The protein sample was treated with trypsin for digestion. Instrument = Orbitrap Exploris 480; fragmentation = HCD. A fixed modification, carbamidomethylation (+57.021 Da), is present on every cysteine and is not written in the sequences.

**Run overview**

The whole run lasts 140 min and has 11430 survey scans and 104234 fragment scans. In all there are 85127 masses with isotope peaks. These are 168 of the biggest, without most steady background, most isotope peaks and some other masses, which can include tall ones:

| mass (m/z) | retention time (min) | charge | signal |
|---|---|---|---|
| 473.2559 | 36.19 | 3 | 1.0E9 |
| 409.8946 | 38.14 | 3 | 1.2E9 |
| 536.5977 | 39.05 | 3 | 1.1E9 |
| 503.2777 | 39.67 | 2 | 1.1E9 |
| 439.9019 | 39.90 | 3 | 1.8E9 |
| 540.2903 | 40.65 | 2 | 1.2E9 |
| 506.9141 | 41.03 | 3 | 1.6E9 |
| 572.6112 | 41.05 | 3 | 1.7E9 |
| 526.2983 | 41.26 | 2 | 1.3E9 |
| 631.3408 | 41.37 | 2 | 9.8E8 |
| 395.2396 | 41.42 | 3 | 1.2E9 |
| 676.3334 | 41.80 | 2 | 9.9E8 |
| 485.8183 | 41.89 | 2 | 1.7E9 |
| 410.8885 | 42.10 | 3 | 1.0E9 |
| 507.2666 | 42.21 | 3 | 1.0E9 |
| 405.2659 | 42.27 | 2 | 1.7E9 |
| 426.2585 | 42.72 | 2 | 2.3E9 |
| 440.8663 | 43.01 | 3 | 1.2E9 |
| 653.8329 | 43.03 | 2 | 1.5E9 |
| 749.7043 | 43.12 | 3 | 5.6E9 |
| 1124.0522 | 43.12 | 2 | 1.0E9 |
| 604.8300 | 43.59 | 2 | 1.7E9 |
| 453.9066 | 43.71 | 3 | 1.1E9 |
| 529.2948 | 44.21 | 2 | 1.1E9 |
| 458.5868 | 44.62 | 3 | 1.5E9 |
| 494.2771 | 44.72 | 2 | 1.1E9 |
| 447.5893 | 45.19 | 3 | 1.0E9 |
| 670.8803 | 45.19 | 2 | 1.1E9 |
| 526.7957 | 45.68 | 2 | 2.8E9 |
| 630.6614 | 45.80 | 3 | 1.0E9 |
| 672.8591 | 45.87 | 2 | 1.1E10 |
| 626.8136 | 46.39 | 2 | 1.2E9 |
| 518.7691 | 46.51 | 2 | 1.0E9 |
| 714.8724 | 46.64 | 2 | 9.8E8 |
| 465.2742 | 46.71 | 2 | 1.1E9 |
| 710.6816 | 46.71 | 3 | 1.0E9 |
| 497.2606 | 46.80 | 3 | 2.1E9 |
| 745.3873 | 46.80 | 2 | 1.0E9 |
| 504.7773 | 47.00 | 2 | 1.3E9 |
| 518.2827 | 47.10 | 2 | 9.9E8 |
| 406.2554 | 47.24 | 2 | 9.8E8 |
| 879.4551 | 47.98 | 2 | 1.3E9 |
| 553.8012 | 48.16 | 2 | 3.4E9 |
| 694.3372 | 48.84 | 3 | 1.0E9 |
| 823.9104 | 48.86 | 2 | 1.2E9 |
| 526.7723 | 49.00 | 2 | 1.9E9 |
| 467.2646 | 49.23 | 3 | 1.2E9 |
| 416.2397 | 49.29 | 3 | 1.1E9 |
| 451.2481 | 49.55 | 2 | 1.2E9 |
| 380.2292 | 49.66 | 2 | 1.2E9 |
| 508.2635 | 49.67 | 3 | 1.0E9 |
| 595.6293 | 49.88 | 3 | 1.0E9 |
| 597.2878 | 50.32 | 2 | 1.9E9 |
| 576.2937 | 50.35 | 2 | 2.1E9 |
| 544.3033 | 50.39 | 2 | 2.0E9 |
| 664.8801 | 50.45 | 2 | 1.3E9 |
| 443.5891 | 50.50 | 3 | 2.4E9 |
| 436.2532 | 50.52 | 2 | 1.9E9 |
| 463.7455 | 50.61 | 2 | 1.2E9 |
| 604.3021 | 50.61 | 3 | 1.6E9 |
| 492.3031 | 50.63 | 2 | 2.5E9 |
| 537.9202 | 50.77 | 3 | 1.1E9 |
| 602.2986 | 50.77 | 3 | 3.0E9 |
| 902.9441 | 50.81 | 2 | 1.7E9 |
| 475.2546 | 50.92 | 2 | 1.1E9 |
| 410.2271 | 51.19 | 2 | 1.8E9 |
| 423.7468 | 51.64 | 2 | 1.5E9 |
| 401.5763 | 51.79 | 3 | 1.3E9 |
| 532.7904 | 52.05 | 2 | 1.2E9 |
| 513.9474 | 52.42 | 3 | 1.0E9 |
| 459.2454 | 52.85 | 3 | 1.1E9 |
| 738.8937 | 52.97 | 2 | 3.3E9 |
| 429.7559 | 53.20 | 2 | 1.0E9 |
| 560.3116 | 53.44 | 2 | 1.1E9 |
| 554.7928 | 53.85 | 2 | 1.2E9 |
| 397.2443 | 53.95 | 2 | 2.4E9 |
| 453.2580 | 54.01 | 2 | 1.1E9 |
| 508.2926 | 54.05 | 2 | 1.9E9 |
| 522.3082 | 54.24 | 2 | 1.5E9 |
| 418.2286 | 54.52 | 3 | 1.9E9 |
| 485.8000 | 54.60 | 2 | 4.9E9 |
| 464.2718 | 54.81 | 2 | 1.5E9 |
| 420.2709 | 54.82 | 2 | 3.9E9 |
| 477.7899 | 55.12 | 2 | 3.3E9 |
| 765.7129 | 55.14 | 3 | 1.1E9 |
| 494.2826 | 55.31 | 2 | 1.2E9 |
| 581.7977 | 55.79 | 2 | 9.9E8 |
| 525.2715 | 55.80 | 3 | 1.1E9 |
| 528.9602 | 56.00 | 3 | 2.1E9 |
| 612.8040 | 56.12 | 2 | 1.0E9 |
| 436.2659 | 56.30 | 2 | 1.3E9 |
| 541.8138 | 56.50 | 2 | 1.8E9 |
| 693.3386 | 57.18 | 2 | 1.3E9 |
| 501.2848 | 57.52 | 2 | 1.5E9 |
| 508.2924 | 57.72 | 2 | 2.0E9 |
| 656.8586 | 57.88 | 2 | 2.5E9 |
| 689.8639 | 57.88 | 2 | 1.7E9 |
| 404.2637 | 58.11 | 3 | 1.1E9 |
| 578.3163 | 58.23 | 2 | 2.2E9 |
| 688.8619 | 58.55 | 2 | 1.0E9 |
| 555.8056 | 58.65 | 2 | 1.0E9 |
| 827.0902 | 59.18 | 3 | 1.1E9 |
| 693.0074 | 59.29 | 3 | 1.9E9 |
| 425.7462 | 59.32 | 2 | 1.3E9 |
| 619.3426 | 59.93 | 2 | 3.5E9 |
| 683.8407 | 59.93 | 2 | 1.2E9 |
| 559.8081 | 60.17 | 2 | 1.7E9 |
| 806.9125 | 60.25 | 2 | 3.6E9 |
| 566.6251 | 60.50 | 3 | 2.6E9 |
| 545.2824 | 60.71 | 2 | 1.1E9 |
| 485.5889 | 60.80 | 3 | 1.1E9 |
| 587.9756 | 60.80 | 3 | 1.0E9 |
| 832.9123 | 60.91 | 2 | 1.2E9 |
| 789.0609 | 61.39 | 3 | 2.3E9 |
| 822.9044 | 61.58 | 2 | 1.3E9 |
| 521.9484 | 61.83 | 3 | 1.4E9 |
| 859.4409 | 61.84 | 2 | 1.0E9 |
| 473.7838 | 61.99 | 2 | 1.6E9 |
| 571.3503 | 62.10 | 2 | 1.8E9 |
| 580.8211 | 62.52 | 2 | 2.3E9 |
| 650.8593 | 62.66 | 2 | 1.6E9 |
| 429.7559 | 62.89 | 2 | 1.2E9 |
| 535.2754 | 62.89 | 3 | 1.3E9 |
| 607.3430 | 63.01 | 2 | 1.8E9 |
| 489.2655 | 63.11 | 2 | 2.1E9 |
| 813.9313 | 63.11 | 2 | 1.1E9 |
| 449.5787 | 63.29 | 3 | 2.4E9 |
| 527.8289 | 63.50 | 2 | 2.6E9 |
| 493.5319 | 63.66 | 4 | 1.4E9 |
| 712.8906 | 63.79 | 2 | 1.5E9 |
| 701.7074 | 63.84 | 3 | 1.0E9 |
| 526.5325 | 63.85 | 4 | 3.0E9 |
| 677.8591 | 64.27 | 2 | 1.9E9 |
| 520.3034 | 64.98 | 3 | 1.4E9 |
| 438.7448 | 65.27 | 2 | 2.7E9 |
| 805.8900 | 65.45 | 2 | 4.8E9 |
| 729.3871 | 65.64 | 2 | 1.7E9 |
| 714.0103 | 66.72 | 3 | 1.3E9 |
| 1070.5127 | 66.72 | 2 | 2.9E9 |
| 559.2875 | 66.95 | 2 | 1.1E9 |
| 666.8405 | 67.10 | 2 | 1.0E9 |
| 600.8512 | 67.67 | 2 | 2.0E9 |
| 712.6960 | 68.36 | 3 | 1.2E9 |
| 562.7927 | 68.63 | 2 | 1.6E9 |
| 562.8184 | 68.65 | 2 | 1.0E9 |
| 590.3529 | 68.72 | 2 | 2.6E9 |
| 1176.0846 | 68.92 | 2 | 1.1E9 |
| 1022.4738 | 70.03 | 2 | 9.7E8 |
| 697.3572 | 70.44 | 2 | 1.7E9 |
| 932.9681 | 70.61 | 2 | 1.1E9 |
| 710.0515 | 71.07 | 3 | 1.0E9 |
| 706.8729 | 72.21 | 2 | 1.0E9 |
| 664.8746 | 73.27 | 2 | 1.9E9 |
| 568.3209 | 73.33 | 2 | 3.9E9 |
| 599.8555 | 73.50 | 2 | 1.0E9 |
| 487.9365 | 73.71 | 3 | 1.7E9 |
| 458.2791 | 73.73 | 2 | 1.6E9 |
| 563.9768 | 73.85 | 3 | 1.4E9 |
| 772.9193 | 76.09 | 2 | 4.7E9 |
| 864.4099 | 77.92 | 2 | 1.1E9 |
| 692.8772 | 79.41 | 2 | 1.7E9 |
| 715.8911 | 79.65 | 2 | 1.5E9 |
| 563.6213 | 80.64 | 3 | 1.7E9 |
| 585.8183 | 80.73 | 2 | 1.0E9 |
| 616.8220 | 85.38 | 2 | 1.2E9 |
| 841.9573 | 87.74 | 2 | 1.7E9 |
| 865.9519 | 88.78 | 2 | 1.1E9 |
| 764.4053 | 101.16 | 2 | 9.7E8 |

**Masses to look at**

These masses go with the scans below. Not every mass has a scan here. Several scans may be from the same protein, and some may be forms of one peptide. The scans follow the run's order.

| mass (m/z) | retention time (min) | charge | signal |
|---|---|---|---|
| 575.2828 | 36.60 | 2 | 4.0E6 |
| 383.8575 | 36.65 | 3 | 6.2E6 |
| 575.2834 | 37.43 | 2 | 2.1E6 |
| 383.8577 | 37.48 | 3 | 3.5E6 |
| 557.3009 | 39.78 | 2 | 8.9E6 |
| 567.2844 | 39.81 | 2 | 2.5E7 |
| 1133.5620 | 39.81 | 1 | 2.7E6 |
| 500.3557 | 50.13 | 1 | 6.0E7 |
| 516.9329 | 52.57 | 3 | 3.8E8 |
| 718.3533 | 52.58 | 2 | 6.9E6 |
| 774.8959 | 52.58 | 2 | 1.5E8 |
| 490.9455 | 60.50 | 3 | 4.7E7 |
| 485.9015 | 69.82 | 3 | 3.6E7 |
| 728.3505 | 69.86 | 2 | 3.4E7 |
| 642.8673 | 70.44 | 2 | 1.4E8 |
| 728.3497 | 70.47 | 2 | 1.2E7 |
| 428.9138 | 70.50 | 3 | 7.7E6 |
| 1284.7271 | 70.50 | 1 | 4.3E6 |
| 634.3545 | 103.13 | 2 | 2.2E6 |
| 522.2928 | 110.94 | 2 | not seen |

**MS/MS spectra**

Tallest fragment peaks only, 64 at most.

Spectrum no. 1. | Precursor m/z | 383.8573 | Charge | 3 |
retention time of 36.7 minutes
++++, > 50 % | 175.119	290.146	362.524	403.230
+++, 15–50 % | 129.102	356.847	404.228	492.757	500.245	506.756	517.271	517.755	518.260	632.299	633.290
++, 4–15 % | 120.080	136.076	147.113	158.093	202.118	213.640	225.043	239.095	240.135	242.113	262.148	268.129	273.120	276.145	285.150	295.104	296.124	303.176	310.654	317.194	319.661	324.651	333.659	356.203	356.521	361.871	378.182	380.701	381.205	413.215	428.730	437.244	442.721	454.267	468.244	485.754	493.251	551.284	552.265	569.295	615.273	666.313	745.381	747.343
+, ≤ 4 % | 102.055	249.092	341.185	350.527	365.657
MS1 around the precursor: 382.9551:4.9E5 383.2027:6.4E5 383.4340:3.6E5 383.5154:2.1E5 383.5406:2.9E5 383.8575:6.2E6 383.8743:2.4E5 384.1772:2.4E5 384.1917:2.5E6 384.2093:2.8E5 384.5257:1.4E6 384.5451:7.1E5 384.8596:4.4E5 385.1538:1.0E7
Top hit: M(+15.99)EKIDNLDR (confidence 0.99)
From: AsnC family transcriptional regulator (DW712_13060, A0A139LJE5, Bacteroides intestinalis)
Peak annotations: 102.055 is E immonium; 158.093 is y1-NH3+; 175.119 is y1+; 202.118 is y3++; 249.092 is a2+; 273.120 is y2-NH3+; 290.146 is y2+; 362.524 is prec-CH4SO+++; 365.657 is b6-NH3++; 378.182 is prec-NH3+++; 403.230 is y3+; 428.730 is y7-NH3++; 437.244 is y7++; 454.267 is b4-CH4SO+; 492.757 is y8-H2O++; 493.251 is y8-NH3++; 517.271 is y4+; 518.260 is b4+; 569.295 is b5-CH4SO+; 632.299 is y5+; 633.290 is b5+; 745.381 is y6+

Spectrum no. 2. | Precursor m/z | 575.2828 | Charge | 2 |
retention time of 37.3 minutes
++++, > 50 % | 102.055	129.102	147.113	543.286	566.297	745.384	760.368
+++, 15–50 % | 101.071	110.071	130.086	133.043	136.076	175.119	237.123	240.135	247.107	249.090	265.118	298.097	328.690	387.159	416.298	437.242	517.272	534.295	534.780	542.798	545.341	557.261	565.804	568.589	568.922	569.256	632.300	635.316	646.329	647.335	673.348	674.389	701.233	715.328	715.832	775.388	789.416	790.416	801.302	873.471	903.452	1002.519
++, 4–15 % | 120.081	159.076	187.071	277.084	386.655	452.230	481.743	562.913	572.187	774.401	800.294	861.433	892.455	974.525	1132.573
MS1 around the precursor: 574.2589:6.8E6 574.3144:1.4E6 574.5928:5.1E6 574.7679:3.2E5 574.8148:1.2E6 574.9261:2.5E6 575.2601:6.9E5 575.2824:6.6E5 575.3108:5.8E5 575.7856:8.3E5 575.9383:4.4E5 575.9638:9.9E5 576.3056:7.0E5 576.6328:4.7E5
Same neutral mass as scan 1, in a different charge state. Shared peaks include scan 1's y1+, y4+, y5+, y6+ and y7++.
Top hit: M(+15.99)EKIDNLDR (confidence 0.99)
From: AsnC family transcriptional regulator (DW712_13060, A0A139LJE5, Bacteroides intestinalis)
Peak annotations: 102.055 is E immonium; 175.119 is y1+; 249.090 is a2+; 277.084 is b2+; 437.242 is y7++; 517.272 is y4+; 632.300 is y5+; 745.384 is y6+; 873.471 is y7+; 1002.519 is y8+

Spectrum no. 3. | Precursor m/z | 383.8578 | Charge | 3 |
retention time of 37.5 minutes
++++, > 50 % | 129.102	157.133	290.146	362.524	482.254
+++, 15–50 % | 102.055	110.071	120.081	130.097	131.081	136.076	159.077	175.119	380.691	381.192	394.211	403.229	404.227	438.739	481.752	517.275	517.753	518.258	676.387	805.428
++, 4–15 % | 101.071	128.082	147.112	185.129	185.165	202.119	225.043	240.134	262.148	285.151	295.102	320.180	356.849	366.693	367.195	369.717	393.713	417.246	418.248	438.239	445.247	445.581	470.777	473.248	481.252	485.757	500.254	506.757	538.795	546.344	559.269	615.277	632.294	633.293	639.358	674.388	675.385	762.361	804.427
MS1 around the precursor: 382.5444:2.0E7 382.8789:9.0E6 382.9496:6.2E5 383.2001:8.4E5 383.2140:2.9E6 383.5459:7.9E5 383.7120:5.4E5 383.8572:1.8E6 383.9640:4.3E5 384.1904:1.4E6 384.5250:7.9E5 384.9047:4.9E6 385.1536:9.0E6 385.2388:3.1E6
The same neutral mass as scan 2, at another charge and at about the same time. Recurring here: that scan's y1+, y4+ and y5+.
Top hit: M(+15.99)EKIDNLDR (confidence 0.99)
From: AsnC family transcriptional regulator (DW712_13060, A0A139LJE5, Bacteroides intestinalis)
Peak annotations: 102.055 is E immonium; 175.119 is y1+; 202.119 is y3++; 290.146 is y2+; 362.524 is prec-CH4SO+++; 403.229 is y3+; 500.254 is b4-H2O+; 517.275 is y4+; 518.258 is b4+; 615.277 is b5-H2O+; 632.294 is y5+; 633.293 is b5+

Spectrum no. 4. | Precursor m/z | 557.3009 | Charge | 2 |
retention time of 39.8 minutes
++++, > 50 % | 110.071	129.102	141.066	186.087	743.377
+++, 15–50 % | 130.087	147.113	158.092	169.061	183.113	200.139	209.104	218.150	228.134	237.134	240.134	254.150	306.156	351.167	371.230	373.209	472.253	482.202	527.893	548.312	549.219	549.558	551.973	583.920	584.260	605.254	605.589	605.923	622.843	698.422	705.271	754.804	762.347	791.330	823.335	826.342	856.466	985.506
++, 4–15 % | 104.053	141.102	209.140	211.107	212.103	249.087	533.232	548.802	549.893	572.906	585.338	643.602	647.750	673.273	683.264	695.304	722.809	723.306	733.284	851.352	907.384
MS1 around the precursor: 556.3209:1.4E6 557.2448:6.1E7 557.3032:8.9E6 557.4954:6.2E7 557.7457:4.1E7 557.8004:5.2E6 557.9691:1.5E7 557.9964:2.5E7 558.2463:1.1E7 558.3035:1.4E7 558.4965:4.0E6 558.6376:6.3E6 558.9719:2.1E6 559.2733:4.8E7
Top hit: KEIPICPEK (confidence 0.99)
From: AsnC family transcriptional regulator (DW712_13060, A0A139LJE5, Bacteroides intestinalis)
Peak annotations: 129.102 is y1-H2O+; 130.087 is y1-NH3+; 147.113 is y1+; 240.134 is b2-H2O+; 371.230 is b3+; 373.209 is y3+; 743.377 is y6+; 856.466 is y7+; 985.506 is y8+

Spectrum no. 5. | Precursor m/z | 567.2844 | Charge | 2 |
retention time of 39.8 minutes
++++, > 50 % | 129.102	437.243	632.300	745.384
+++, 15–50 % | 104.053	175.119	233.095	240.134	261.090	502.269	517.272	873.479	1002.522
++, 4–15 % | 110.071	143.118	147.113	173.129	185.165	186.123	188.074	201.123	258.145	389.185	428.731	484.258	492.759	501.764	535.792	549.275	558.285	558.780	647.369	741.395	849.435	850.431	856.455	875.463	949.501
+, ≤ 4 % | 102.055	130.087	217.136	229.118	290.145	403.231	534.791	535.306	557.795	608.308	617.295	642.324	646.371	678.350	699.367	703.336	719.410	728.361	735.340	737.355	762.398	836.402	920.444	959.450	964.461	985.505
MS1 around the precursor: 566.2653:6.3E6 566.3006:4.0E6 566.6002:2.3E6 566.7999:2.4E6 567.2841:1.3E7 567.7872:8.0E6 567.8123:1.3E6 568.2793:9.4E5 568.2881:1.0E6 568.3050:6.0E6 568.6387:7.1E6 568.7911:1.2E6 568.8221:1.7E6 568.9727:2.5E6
Compared with scan 1, the neutral mass is about 16.00 Da lighter. Shared peaks include scan 1's y1+, y2+, y3+, y4+, y5+, y6+ and y7++. Moved by the same mass: that scan's b4+ to 502.269, b5+ to 617.295.
Top hit: MEKIDNLDR (confidence 0.99)
From: AsnC family transcriptional regulator (DW712_13060, A0A139LJE5, Bacteroides intestinalis)
Peak annotations: 102.055 is E immonium; 104.053 is M immonium; 175.119 is y1+; 201.123 is internal ID-CO; 229.118 is internal ID; 233.095 is a2+; 240.134 is internal EK-H2O; 258.145 is internal EK; 261.090 is b2+; 290.145 is y2+; 389.185 is b3+; 403.231 is y3+; 428.731 is y7-NH3++; 437.243 is y7++; 484.258 is b4-H2O+; 492.759 is y8-H2O++; 501.764 is y8++; 502.269 is b4+; 517.272 is y4+; 617.295 is b5+; 632.300 is y5+; 728.361 is y6-NH3+; 745.384 is y6+; 856.455 is y7-NH3+; 873.479 is y7+; 959.450 is b8+; 1002.522 is y8+

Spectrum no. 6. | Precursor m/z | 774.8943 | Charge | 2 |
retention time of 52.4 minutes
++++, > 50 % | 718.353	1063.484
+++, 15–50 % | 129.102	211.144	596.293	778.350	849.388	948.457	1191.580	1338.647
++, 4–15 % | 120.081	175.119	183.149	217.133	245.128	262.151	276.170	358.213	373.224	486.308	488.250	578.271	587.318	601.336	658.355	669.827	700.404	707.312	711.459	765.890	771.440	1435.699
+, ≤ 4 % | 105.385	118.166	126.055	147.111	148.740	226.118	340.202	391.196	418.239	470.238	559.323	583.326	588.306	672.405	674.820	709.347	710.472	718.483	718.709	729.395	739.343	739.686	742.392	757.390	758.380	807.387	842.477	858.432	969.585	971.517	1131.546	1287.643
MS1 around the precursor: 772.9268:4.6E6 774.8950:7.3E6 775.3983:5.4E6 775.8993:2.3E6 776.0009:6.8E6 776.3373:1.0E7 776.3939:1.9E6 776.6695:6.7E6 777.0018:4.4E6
Top hit: IPFKDVAAECGVSR (confidence 0.99)
From: AsnC family transcriptional regulator (DW712_13060, A0A139LJE5, Bacteroides intestinalis)
Peak annotations: 120.081 is F immonium; 175.119 is y1+; 183.149 is a2+; 211.144 is b2+; 245.128 is y2-NH3+; 262.151 is y2+; 276.170 is internal FK; 340.202 is b3-H2O+; 358.213 is b3+; 373.224 is internal PFK; 391.196 is internal FKD; 418.239 is y4+; 486.308 is b4+; 488.250 is internal PFKD; 578.271 is y5+; 583.326 is b5-H2O+; 587.318 is internal PFKDV; 596.293 is y11++; 601.336 is b5+; 658.355 is internal PFKDVA; 669.827 is y12++; 672.405 is a6+; 700.404 is b6+; 707.312 is y6+; 709.347 is y13-H2O++; 718.353 is y13++; 765.890 is prec-H2O++; 771.440 is b7+; 778.350 is y7+; 842.477 is b8+; 849.388 is y8+; 948.457 is y9+; 971.517 is b9+; 1063.484 is y10+; 1131.546 is b10+; 1191.580 is y11+; 1287.643 is b12+; 1338.647 is y12+; 1435.699 is y13+

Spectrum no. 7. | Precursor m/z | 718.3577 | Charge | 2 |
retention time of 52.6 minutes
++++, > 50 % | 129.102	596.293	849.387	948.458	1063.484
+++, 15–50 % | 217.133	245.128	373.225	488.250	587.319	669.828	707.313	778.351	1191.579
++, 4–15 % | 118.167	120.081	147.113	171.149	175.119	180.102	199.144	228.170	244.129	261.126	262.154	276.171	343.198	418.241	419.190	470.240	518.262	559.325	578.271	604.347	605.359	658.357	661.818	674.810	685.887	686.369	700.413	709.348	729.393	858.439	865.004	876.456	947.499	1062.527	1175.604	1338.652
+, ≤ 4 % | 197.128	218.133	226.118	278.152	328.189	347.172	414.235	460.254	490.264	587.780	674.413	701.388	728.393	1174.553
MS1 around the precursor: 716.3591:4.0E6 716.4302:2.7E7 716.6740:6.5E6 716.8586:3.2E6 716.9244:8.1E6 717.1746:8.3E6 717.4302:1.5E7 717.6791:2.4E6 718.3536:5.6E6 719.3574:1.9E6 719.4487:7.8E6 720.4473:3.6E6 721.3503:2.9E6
Relative to scan 6, the neutral mass is about 113.07 Da lighter. The two peak together, so the shorter may have broken off the longer in the ion source. Shared peaks include scan 6's y7+, y8+, y9+, y10+, y11+, y11++, y12+ and y12++. Shifted by that mass: scan 6's b4+ to 373.225 (b3+ here), b5+ to 488.250 (b4+ here), b6+ to 587.319 (b5+ here), b7+ to 658.357 (b6+ here), b8+ to 729.393 (b7+ here).
Top hit: PFKDVAAECGVSR (confidence 0.99)
From: AsnC family transcriptional regulator (DW712_13060, A0A139LJE5, Bacteroides intestinalis)
Peak annotations: 120.081 is F immonium; 175.119 is y1+; 217.133 is a2+; 244.129 is internal KD; 245.128 is b2+; 262.154 is y2+; 276.171 is internal FK; 343.198 is internal KDV; 373.225 is b3+; 414.235 is internal KDVA; 418.241 is y4+; 460.254 is a4+; 470.240 is b4-H2O+; 488.250 is b4+; 490.264 is internal FKDV; 559.325 is a5+; 578.271 is y5+; 587.319 is b5+; 587.780 is b11++; 596.293 is y11++; 658.357 is b6+; 669.828 is y12++; 707.313 is y6+; 709.348 is prec-H2O++; 729.393 is b7+; 778.351 is y7+; 849.387 is y8+; 858.439 is b8+; 948.458 is y9+; 1063.484 is y10+; 1174.553 is b11+; 1191.579 is y11+; 1338.652 is y12+

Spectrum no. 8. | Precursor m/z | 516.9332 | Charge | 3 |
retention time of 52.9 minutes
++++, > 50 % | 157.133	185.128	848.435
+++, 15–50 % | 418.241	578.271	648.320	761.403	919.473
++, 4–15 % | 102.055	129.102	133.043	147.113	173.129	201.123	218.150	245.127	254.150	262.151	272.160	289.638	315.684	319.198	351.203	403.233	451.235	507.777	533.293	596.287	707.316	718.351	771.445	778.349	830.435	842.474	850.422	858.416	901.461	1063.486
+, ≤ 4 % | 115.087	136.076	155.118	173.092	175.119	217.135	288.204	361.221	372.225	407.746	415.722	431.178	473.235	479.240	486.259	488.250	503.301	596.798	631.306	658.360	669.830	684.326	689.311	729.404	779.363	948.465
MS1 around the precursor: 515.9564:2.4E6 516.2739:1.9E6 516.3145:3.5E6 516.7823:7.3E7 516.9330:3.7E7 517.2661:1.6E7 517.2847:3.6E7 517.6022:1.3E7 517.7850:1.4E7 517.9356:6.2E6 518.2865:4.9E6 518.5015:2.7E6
Same neutral mass as scan 6, in a different charge state and at about the same time. The peaks in common include that scan's y5+, y6+, y7+, y9+, y10+, y11++, y12++ and y13++.
Top hit: IPFKDVAAECGVSR (confidence 0.99)
From: AsnC family transcriptional regulator (DW712_13060, A0A139LJE5, Bacteroides intestinalis)
Peak annotations: 102.055 is E immonium; 133.043 is C(cam) immonium; 175.119 is y1+; 245.127 is y2-NH3+; 262.151 is y2+; 289.638 is y5++; 361.221 is y3+; 418.241 is y4+; 479.240 is y13+++; 486.259 is b9++; 488.250 is internal PFKD; 578.271 is y5+; 596.287 is y11++; 658.360 is internal PFKDVA; 669.830 is y12++; 689.311 is y6-H2O+; 707.316 is y6+; 718.351 is y13++; 771.445 is b7+; 778.349 is y7+; 842.474 is b8+; 948.465 is y9+; 1063.486 is y10+
Looks chimeric with: LASLDDVTAK (2+, m/z 516.78): 147.113 is y1+; 185.128 is b2+; 218.150 is y2+; 272.160 is b3+; 319.198 is y3+; 533.293 is y5+; 648.320 is y6+; 761.403 is y7+; 848.435 is y8+; 919.473 is y9+

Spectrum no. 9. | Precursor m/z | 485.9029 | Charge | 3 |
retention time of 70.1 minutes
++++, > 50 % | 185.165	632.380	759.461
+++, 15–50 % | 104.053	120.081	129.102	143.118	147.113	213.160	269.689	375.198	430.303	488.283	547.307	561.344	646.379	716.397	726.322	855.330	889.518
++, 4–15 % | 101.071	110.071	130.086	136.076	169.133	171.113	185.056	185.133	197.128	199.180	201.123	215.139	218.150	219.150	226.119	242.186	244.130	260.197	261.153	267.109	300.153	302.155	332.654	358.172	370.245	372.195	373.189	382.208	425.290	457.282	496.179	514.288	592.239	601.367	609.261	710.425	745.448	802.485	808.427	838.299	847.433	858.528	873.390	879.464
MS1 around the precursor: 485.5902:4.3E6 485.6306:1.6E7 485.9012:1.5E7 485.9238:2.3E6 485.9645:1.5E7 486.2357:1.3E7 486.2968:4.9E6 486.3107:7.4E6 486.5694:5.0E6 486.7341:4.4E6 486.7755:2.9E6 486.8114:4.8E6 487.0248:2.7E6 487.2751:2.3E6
Top hit: DNEHLMDLLNNK (confidence 0.99)
From: AsnC family transcriptional regulator (DW712_13060, A0A139LJE5, Bacteroides intestinalis)
Peak annotations: 104.053 is M immonium; 110.071 is H immonium; 129.102 is y1-H2O+; 130.086 is y1-NH3+; 147.113 is y1+; 244.130 is y2-NH3+; 261.153 is y2+; 358.172 is y3-NH3+; 375.198 is y3+; 488.283 is y4+; 496.179 is b4+; 592.239 is b5-NH3+; 601.367 is y5+; 609.261 is b5+; 716.397 is y6+; 838.299 is b7-NH3+; 847.433 is y7+; 855.330 is b7+
Looks chimeric with: LVLVDSVVK (2+, m/z 486.31): 213.160 is b2+; 547.307 is y5+; 646.379 is y6+; 759.461 is y7+; 858.528 is y8+

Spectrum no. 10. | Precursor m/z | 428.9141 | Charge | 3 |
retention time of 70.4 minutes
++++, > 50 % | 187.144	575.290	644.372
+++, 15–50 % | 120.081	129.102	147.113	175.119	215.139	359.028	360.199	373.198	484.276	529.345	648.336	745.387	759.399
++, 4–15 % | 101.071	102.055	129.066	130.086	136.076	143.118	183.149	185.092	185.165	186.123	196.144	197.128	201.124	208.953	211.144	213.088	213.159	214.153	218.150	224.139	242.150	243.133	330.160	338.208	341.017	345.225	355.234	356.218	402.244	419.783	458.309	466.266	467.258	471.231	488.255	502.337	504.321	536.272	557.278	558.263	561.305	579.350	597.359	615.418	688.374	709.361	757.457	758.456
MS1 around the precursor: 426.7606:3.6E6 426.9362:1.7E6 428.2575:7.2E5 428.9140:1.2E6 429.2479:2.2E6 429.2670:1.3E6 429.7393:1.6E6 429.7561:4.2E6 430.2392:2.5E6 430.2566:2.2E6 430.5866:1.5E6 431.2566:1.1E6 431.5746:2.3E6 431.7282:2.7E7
Top hit: QILEIISQNAR (confidence 0.99)
From: AsnC family transcriptional regulator (DW712_13060, A0A139LJE5, Bacteroides intestinalis)
Peak annotations: 101.071 is a1+; 102.055 is E immonium; 175.119 is y1+; 214.153 is a2+; 224.139 is b2-H2O+; 242.150 is b2+; 338.208 is b3-NH3+; 355.234 is b3+; 356.218 is internal ILE; 360.199 is y3+; 466.266 is b4-H2O+; 471.231 is y4-NH3+; 484.276 is b4+; 488.255 is y4+; 557.278 is y5-H2O+; 558.263 is y5-NH3+; 575.290 is y5+; 579.350 is b5-H2O+; 597.359 is b5+; 688.374 is y6+
Looks chimeric with: TLDALGLR (2+, m/z 429.76): 215.139 is b2+; 345.225 is y3+; 458.309 is y4+; 529.345 is y5+; 644.372 is y6+; 757.457 is y7+

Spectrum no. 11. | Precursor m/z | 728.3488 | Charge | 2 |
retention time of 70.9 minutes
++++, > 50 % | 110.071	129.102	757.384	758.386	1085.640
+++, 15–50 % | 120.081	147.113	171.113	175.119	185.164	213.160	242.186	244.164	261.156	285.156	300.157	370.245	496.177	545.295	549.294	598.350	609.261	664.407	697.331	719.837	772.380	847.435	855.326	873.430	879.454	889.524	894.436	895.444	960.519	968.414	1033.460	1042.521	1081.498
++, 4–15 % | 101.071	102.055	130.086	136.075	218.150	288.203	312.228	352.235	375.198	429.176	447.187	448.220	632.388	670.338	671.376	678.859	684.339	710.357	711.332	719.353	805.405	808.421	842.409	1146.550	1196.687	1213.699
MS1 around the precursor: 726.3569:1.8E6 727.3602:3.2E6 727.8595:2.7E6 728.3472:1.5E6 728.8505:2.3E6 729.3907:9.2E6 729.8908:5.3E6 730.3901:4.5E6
The same neutral mass as scan 9, in a different charge state. The peaks in common include scan 9's b4+, b5+, b7+, y1+, y2+, y3+ and y7+.
Top hit: DNEHLMDLLNNK (confidence 0.99)
From: AsnC family transcriptional regulator (DW712_13060, A0A139LJE5, Bacteroides intestinalis)
Peak annotations: 102.055 is E immonium; 110.071 is H immonium; 129.102 is y1-H2O+; 130.086 is y1-NH3+; 147.113 is y1+; 261.156 is y2+; 375.198 is y3+; 496.177 is b4+; 549.294 is y9++; 609.261 is b5+; 719.837 is prec-NH3++; 847.435 is y7+; 855.326 is b7+; 960.519 is y8+; 968.414 is b8+; 1081.498 is b9+

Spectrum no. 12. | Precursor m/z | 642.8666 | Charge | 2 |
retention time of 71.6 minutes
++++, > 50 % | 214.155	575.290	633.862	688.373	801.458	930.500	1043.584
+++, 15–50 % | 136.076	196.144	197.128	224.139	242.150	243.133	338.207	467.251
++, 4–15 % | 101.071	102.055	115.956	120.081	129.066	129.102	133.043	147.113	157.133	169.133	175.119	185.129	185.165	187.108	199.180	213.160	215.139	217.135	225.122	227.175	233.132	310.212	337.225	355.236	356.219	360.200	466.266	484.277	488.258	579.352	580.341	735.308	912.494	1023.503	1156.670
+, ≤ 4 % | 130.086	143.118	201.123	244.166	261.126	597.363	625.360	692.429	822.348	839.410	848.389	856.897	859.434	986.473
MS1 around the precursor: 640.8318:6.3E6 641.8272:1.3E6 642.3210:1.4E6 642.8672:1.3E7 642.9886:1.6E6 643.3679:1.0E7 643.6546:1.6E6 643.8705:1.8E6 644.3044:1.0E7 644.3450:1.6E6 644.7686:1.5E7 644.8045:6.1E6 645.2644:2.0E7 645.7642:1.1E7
The same neutral mass as scan 10, in a different charge state. The peaks in common include that scan's b3+, b4+, b5+, y1+, y3+, y4+, y5+ and y6+.
Top hit: QILEIISQNAR (confidence 0.99)
From: AsnC family transcriptional regulator (DW712_13060, A0A139LJE5, Bacteroides intestinalis)
Peak annotations: 101.071 is a1+; 102.055 is E immonium; 175.119 is y1+; 199.180 is internal IL-CO; 201.123 is internal IS; 214.155 is a2+; 215.139 is internal LE-CO; 224.139 is b2-H2O+; 225.122 is b2-NH3+; 227.175 is internal IL; 242.150 is b2+; 243.133 is internal LE; 337.225 is b3-H2O+; 338.207 is b3-NH3+; 355.236 is b3+; 356.219 is internal ILE; 360.200 is y3+; 466.266 is b4-H2O+; 467.251 is b4-NH3+; 484.277 is b4+; 488.258 is y4+; 575.290 is y5+; 579.352 is b5-H2O+; 597.363 is b5+; 633.862 is prec-H2O++; 688.373 is y6+; 692.429 is b6-H2O+; 801.458 is y7+; 912.494 is y8-H2O+; 930.500 is y8+; 1043.584 is y9+; 1156.670 is y10+

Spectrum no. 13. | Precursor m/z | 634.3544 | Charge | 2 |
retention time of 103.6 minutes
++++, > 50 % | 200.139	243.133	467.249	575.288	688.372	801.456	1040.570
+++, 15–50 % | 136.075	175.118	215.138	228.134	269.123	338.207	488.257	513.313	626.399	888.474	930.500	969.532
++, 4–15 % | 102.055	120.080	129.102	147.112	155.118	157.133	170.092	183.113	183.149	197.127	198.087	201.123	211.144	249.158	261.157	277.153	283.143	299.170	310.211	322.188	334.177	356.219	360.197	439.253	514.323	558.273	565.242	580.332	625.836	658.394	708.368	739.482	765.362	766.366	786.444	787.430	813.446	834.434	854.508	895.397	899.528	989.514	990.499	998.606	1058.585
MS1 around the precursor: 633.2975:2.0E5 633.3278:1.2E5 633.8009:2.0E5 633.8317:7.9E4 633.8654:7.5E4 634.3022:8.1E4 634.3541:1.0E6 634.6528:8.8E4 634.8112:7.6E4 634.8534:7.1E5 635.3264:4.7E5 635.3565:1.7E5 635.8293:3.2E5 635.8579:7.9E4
Top hit: NLADDILPQLR (confidence 0.90)
From: Tetratricopeptide repeat protein (DWX27_16610, A0A412P5Y6, Bacteroides intestinalis)
Peak annotations: 175.118 is y1+; 200.139 is a2+; 228.134 is b2+; 299.170 is b3+; 439.253 is internal DILP; 513.313 is y4+; 625.836 is prec-NH3++; 626.399 is y5+; 739.482 is y6+; 834.434 is b8-H2O+; 854.508 is y7+; 969.532 is y8+; 1040.570 is y9+

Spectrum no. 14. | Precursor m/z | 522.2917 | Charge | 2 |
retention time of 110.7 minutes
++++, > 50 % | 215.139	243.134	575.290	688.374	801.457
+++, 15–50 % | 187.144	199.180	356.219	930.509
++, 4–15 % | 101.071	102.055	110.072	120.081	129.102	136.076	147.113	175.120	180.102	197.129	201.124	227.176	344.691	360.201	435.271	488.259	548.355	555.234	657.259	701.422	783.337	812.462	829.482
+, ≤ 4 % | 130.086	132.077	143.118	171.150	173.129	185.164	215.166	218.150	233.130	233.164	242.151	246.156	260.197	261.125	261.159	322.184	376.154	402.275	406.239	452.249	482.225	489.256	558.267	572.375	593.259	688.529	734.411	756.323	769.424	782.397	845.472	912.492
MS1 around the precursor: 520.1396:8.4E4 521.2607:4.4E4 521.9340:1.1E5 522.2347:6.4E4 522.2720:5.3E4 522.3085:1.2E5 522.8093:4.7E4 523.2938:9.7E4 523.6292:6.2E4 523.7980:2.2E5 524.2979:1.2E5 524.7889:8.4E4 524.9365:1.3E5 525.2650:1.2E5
Relative to scan 12, this peptide measures about 241.15 Da lighter. Shared peaks include that scan's y1+, y3+, y4+, y5+, y6+, y7+ and y8+. Moved by the same mass: scan 12's b4+ to 243.134 (b2+ here), b5+ to 356.219 (b3+ here).
Top hit: LEIISQNAR (confidence 0.90)
From: AsnC family transcriptional regulator (DW712_13060, A0A139LJE5, Bacteroides intestinalis)
Peak annotations: 101.071 is Q immonium; 102.055 is E immonium; 173.129 is internal IS-CO; 175.120 is y1+; 199.180 is internal II-CO; 201.124 is internal IS; 215.139 is a2+; 227.176 is internal II; 243.134 is b2+; 246.156 is y2+; 344.691 is y6++; 356.219 is b3+; 360.201 is y3+; 488.259 is y4+; 558.267 is y5-NH3+; 575.290 is y5+; 688.374 is y6+; 801.457 is y7+; 912.492 is y8-H2O+; 930.509 is y8+

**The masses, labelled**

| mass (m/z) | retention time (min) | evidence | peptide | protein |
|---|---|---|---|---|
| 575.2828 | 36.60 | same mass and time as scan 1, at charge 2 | M(+15.99)EKIDNLDR | AsnC family transcriptional regulator (A0A139LJE5) |
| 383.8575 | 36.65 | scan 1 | M(+15.99)EKIDNLDR | AsnC family transcriptional regulator (A0A139LJE5) |
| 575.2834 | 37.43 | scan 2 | M(+15.99)EKIDNLDR | AsnC family transcriptional regulator (A0A139LJE5) |
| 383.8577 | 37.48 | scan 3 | M(+15.99)EKIDNLDR | AsnC family transcriptional regulator (A0A139LJE5) |
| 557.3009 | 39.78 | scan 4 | KEIPICPEK | AsnC family transcriptional regulator (A0A139LJE5) |
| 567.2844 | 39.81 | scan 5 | MEKIDNLDR | AsnC family transcriptional regulator (A0A139LJE5) |
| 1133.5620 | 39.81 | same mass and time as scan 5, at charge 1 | MEKIDNLDR | AsnC family transcriptional regulator (A0A139LJE5) |
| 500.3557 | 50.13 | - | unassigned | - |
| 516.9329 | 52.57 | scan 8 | IPFKDVAAECGVSR | AsnC family transcriptional regulator (A0A139LJE5) |
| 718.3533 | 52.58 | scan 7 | PFKDVAAECGVSR | AsnC family transcriptional regulator (A0A139LJE5) |
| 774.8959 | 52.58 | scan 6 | IPFKDVAAECGVSR | AsnC family transcriptional regulator (A0A139LJE5) |
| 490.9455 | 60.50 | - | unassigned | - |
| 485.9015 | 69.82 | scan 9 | DNEHLMDLLNNK | AsnC family transcriptional regulator (A0A139LJE5) |
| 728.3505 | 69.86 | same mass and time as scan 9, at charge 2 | DNEHLMDLLNNK | AsnC family transcriptional regulator (A0A139LJE5) |
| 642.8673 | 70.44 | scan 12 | QILEIISQNAR | AsnC family transcriptional regulator (A0A139LJE5) |
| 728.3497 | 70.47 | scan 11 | DNEHLMDLLNNK | AsnC family transcriptional regulator (A0A139LJE5) |
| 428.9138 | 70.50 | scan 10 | QILEIISQNAR | AsnC family transcriptional regulator (A0A139LJE5) |
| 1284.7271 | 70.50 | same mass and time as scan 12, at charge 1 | QILEIISQNAR | AsnC family transcriptional regulator (A0A139LJE5) |
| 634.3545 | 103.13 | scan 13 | NLADDILPQLR | Tetratricopeptide repeat protein (A0A412P5Y6) |
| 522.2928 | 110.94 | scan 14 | LEIISQNAR | AsnC family transcriptional regulator (A0A139LJE5) |

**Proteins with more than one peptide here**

- Scans 1, 2, 3, 4, 5, 6, 7, 8, 9, 10, 11, 12 and 14: 7 peptides of AsnC family transcriptional regulator (DW712_13060, A0A139LJE5, Bacteroides intestinalis). These scans cover residues 1-34, 113-124 and 146-154 of its 154 residues.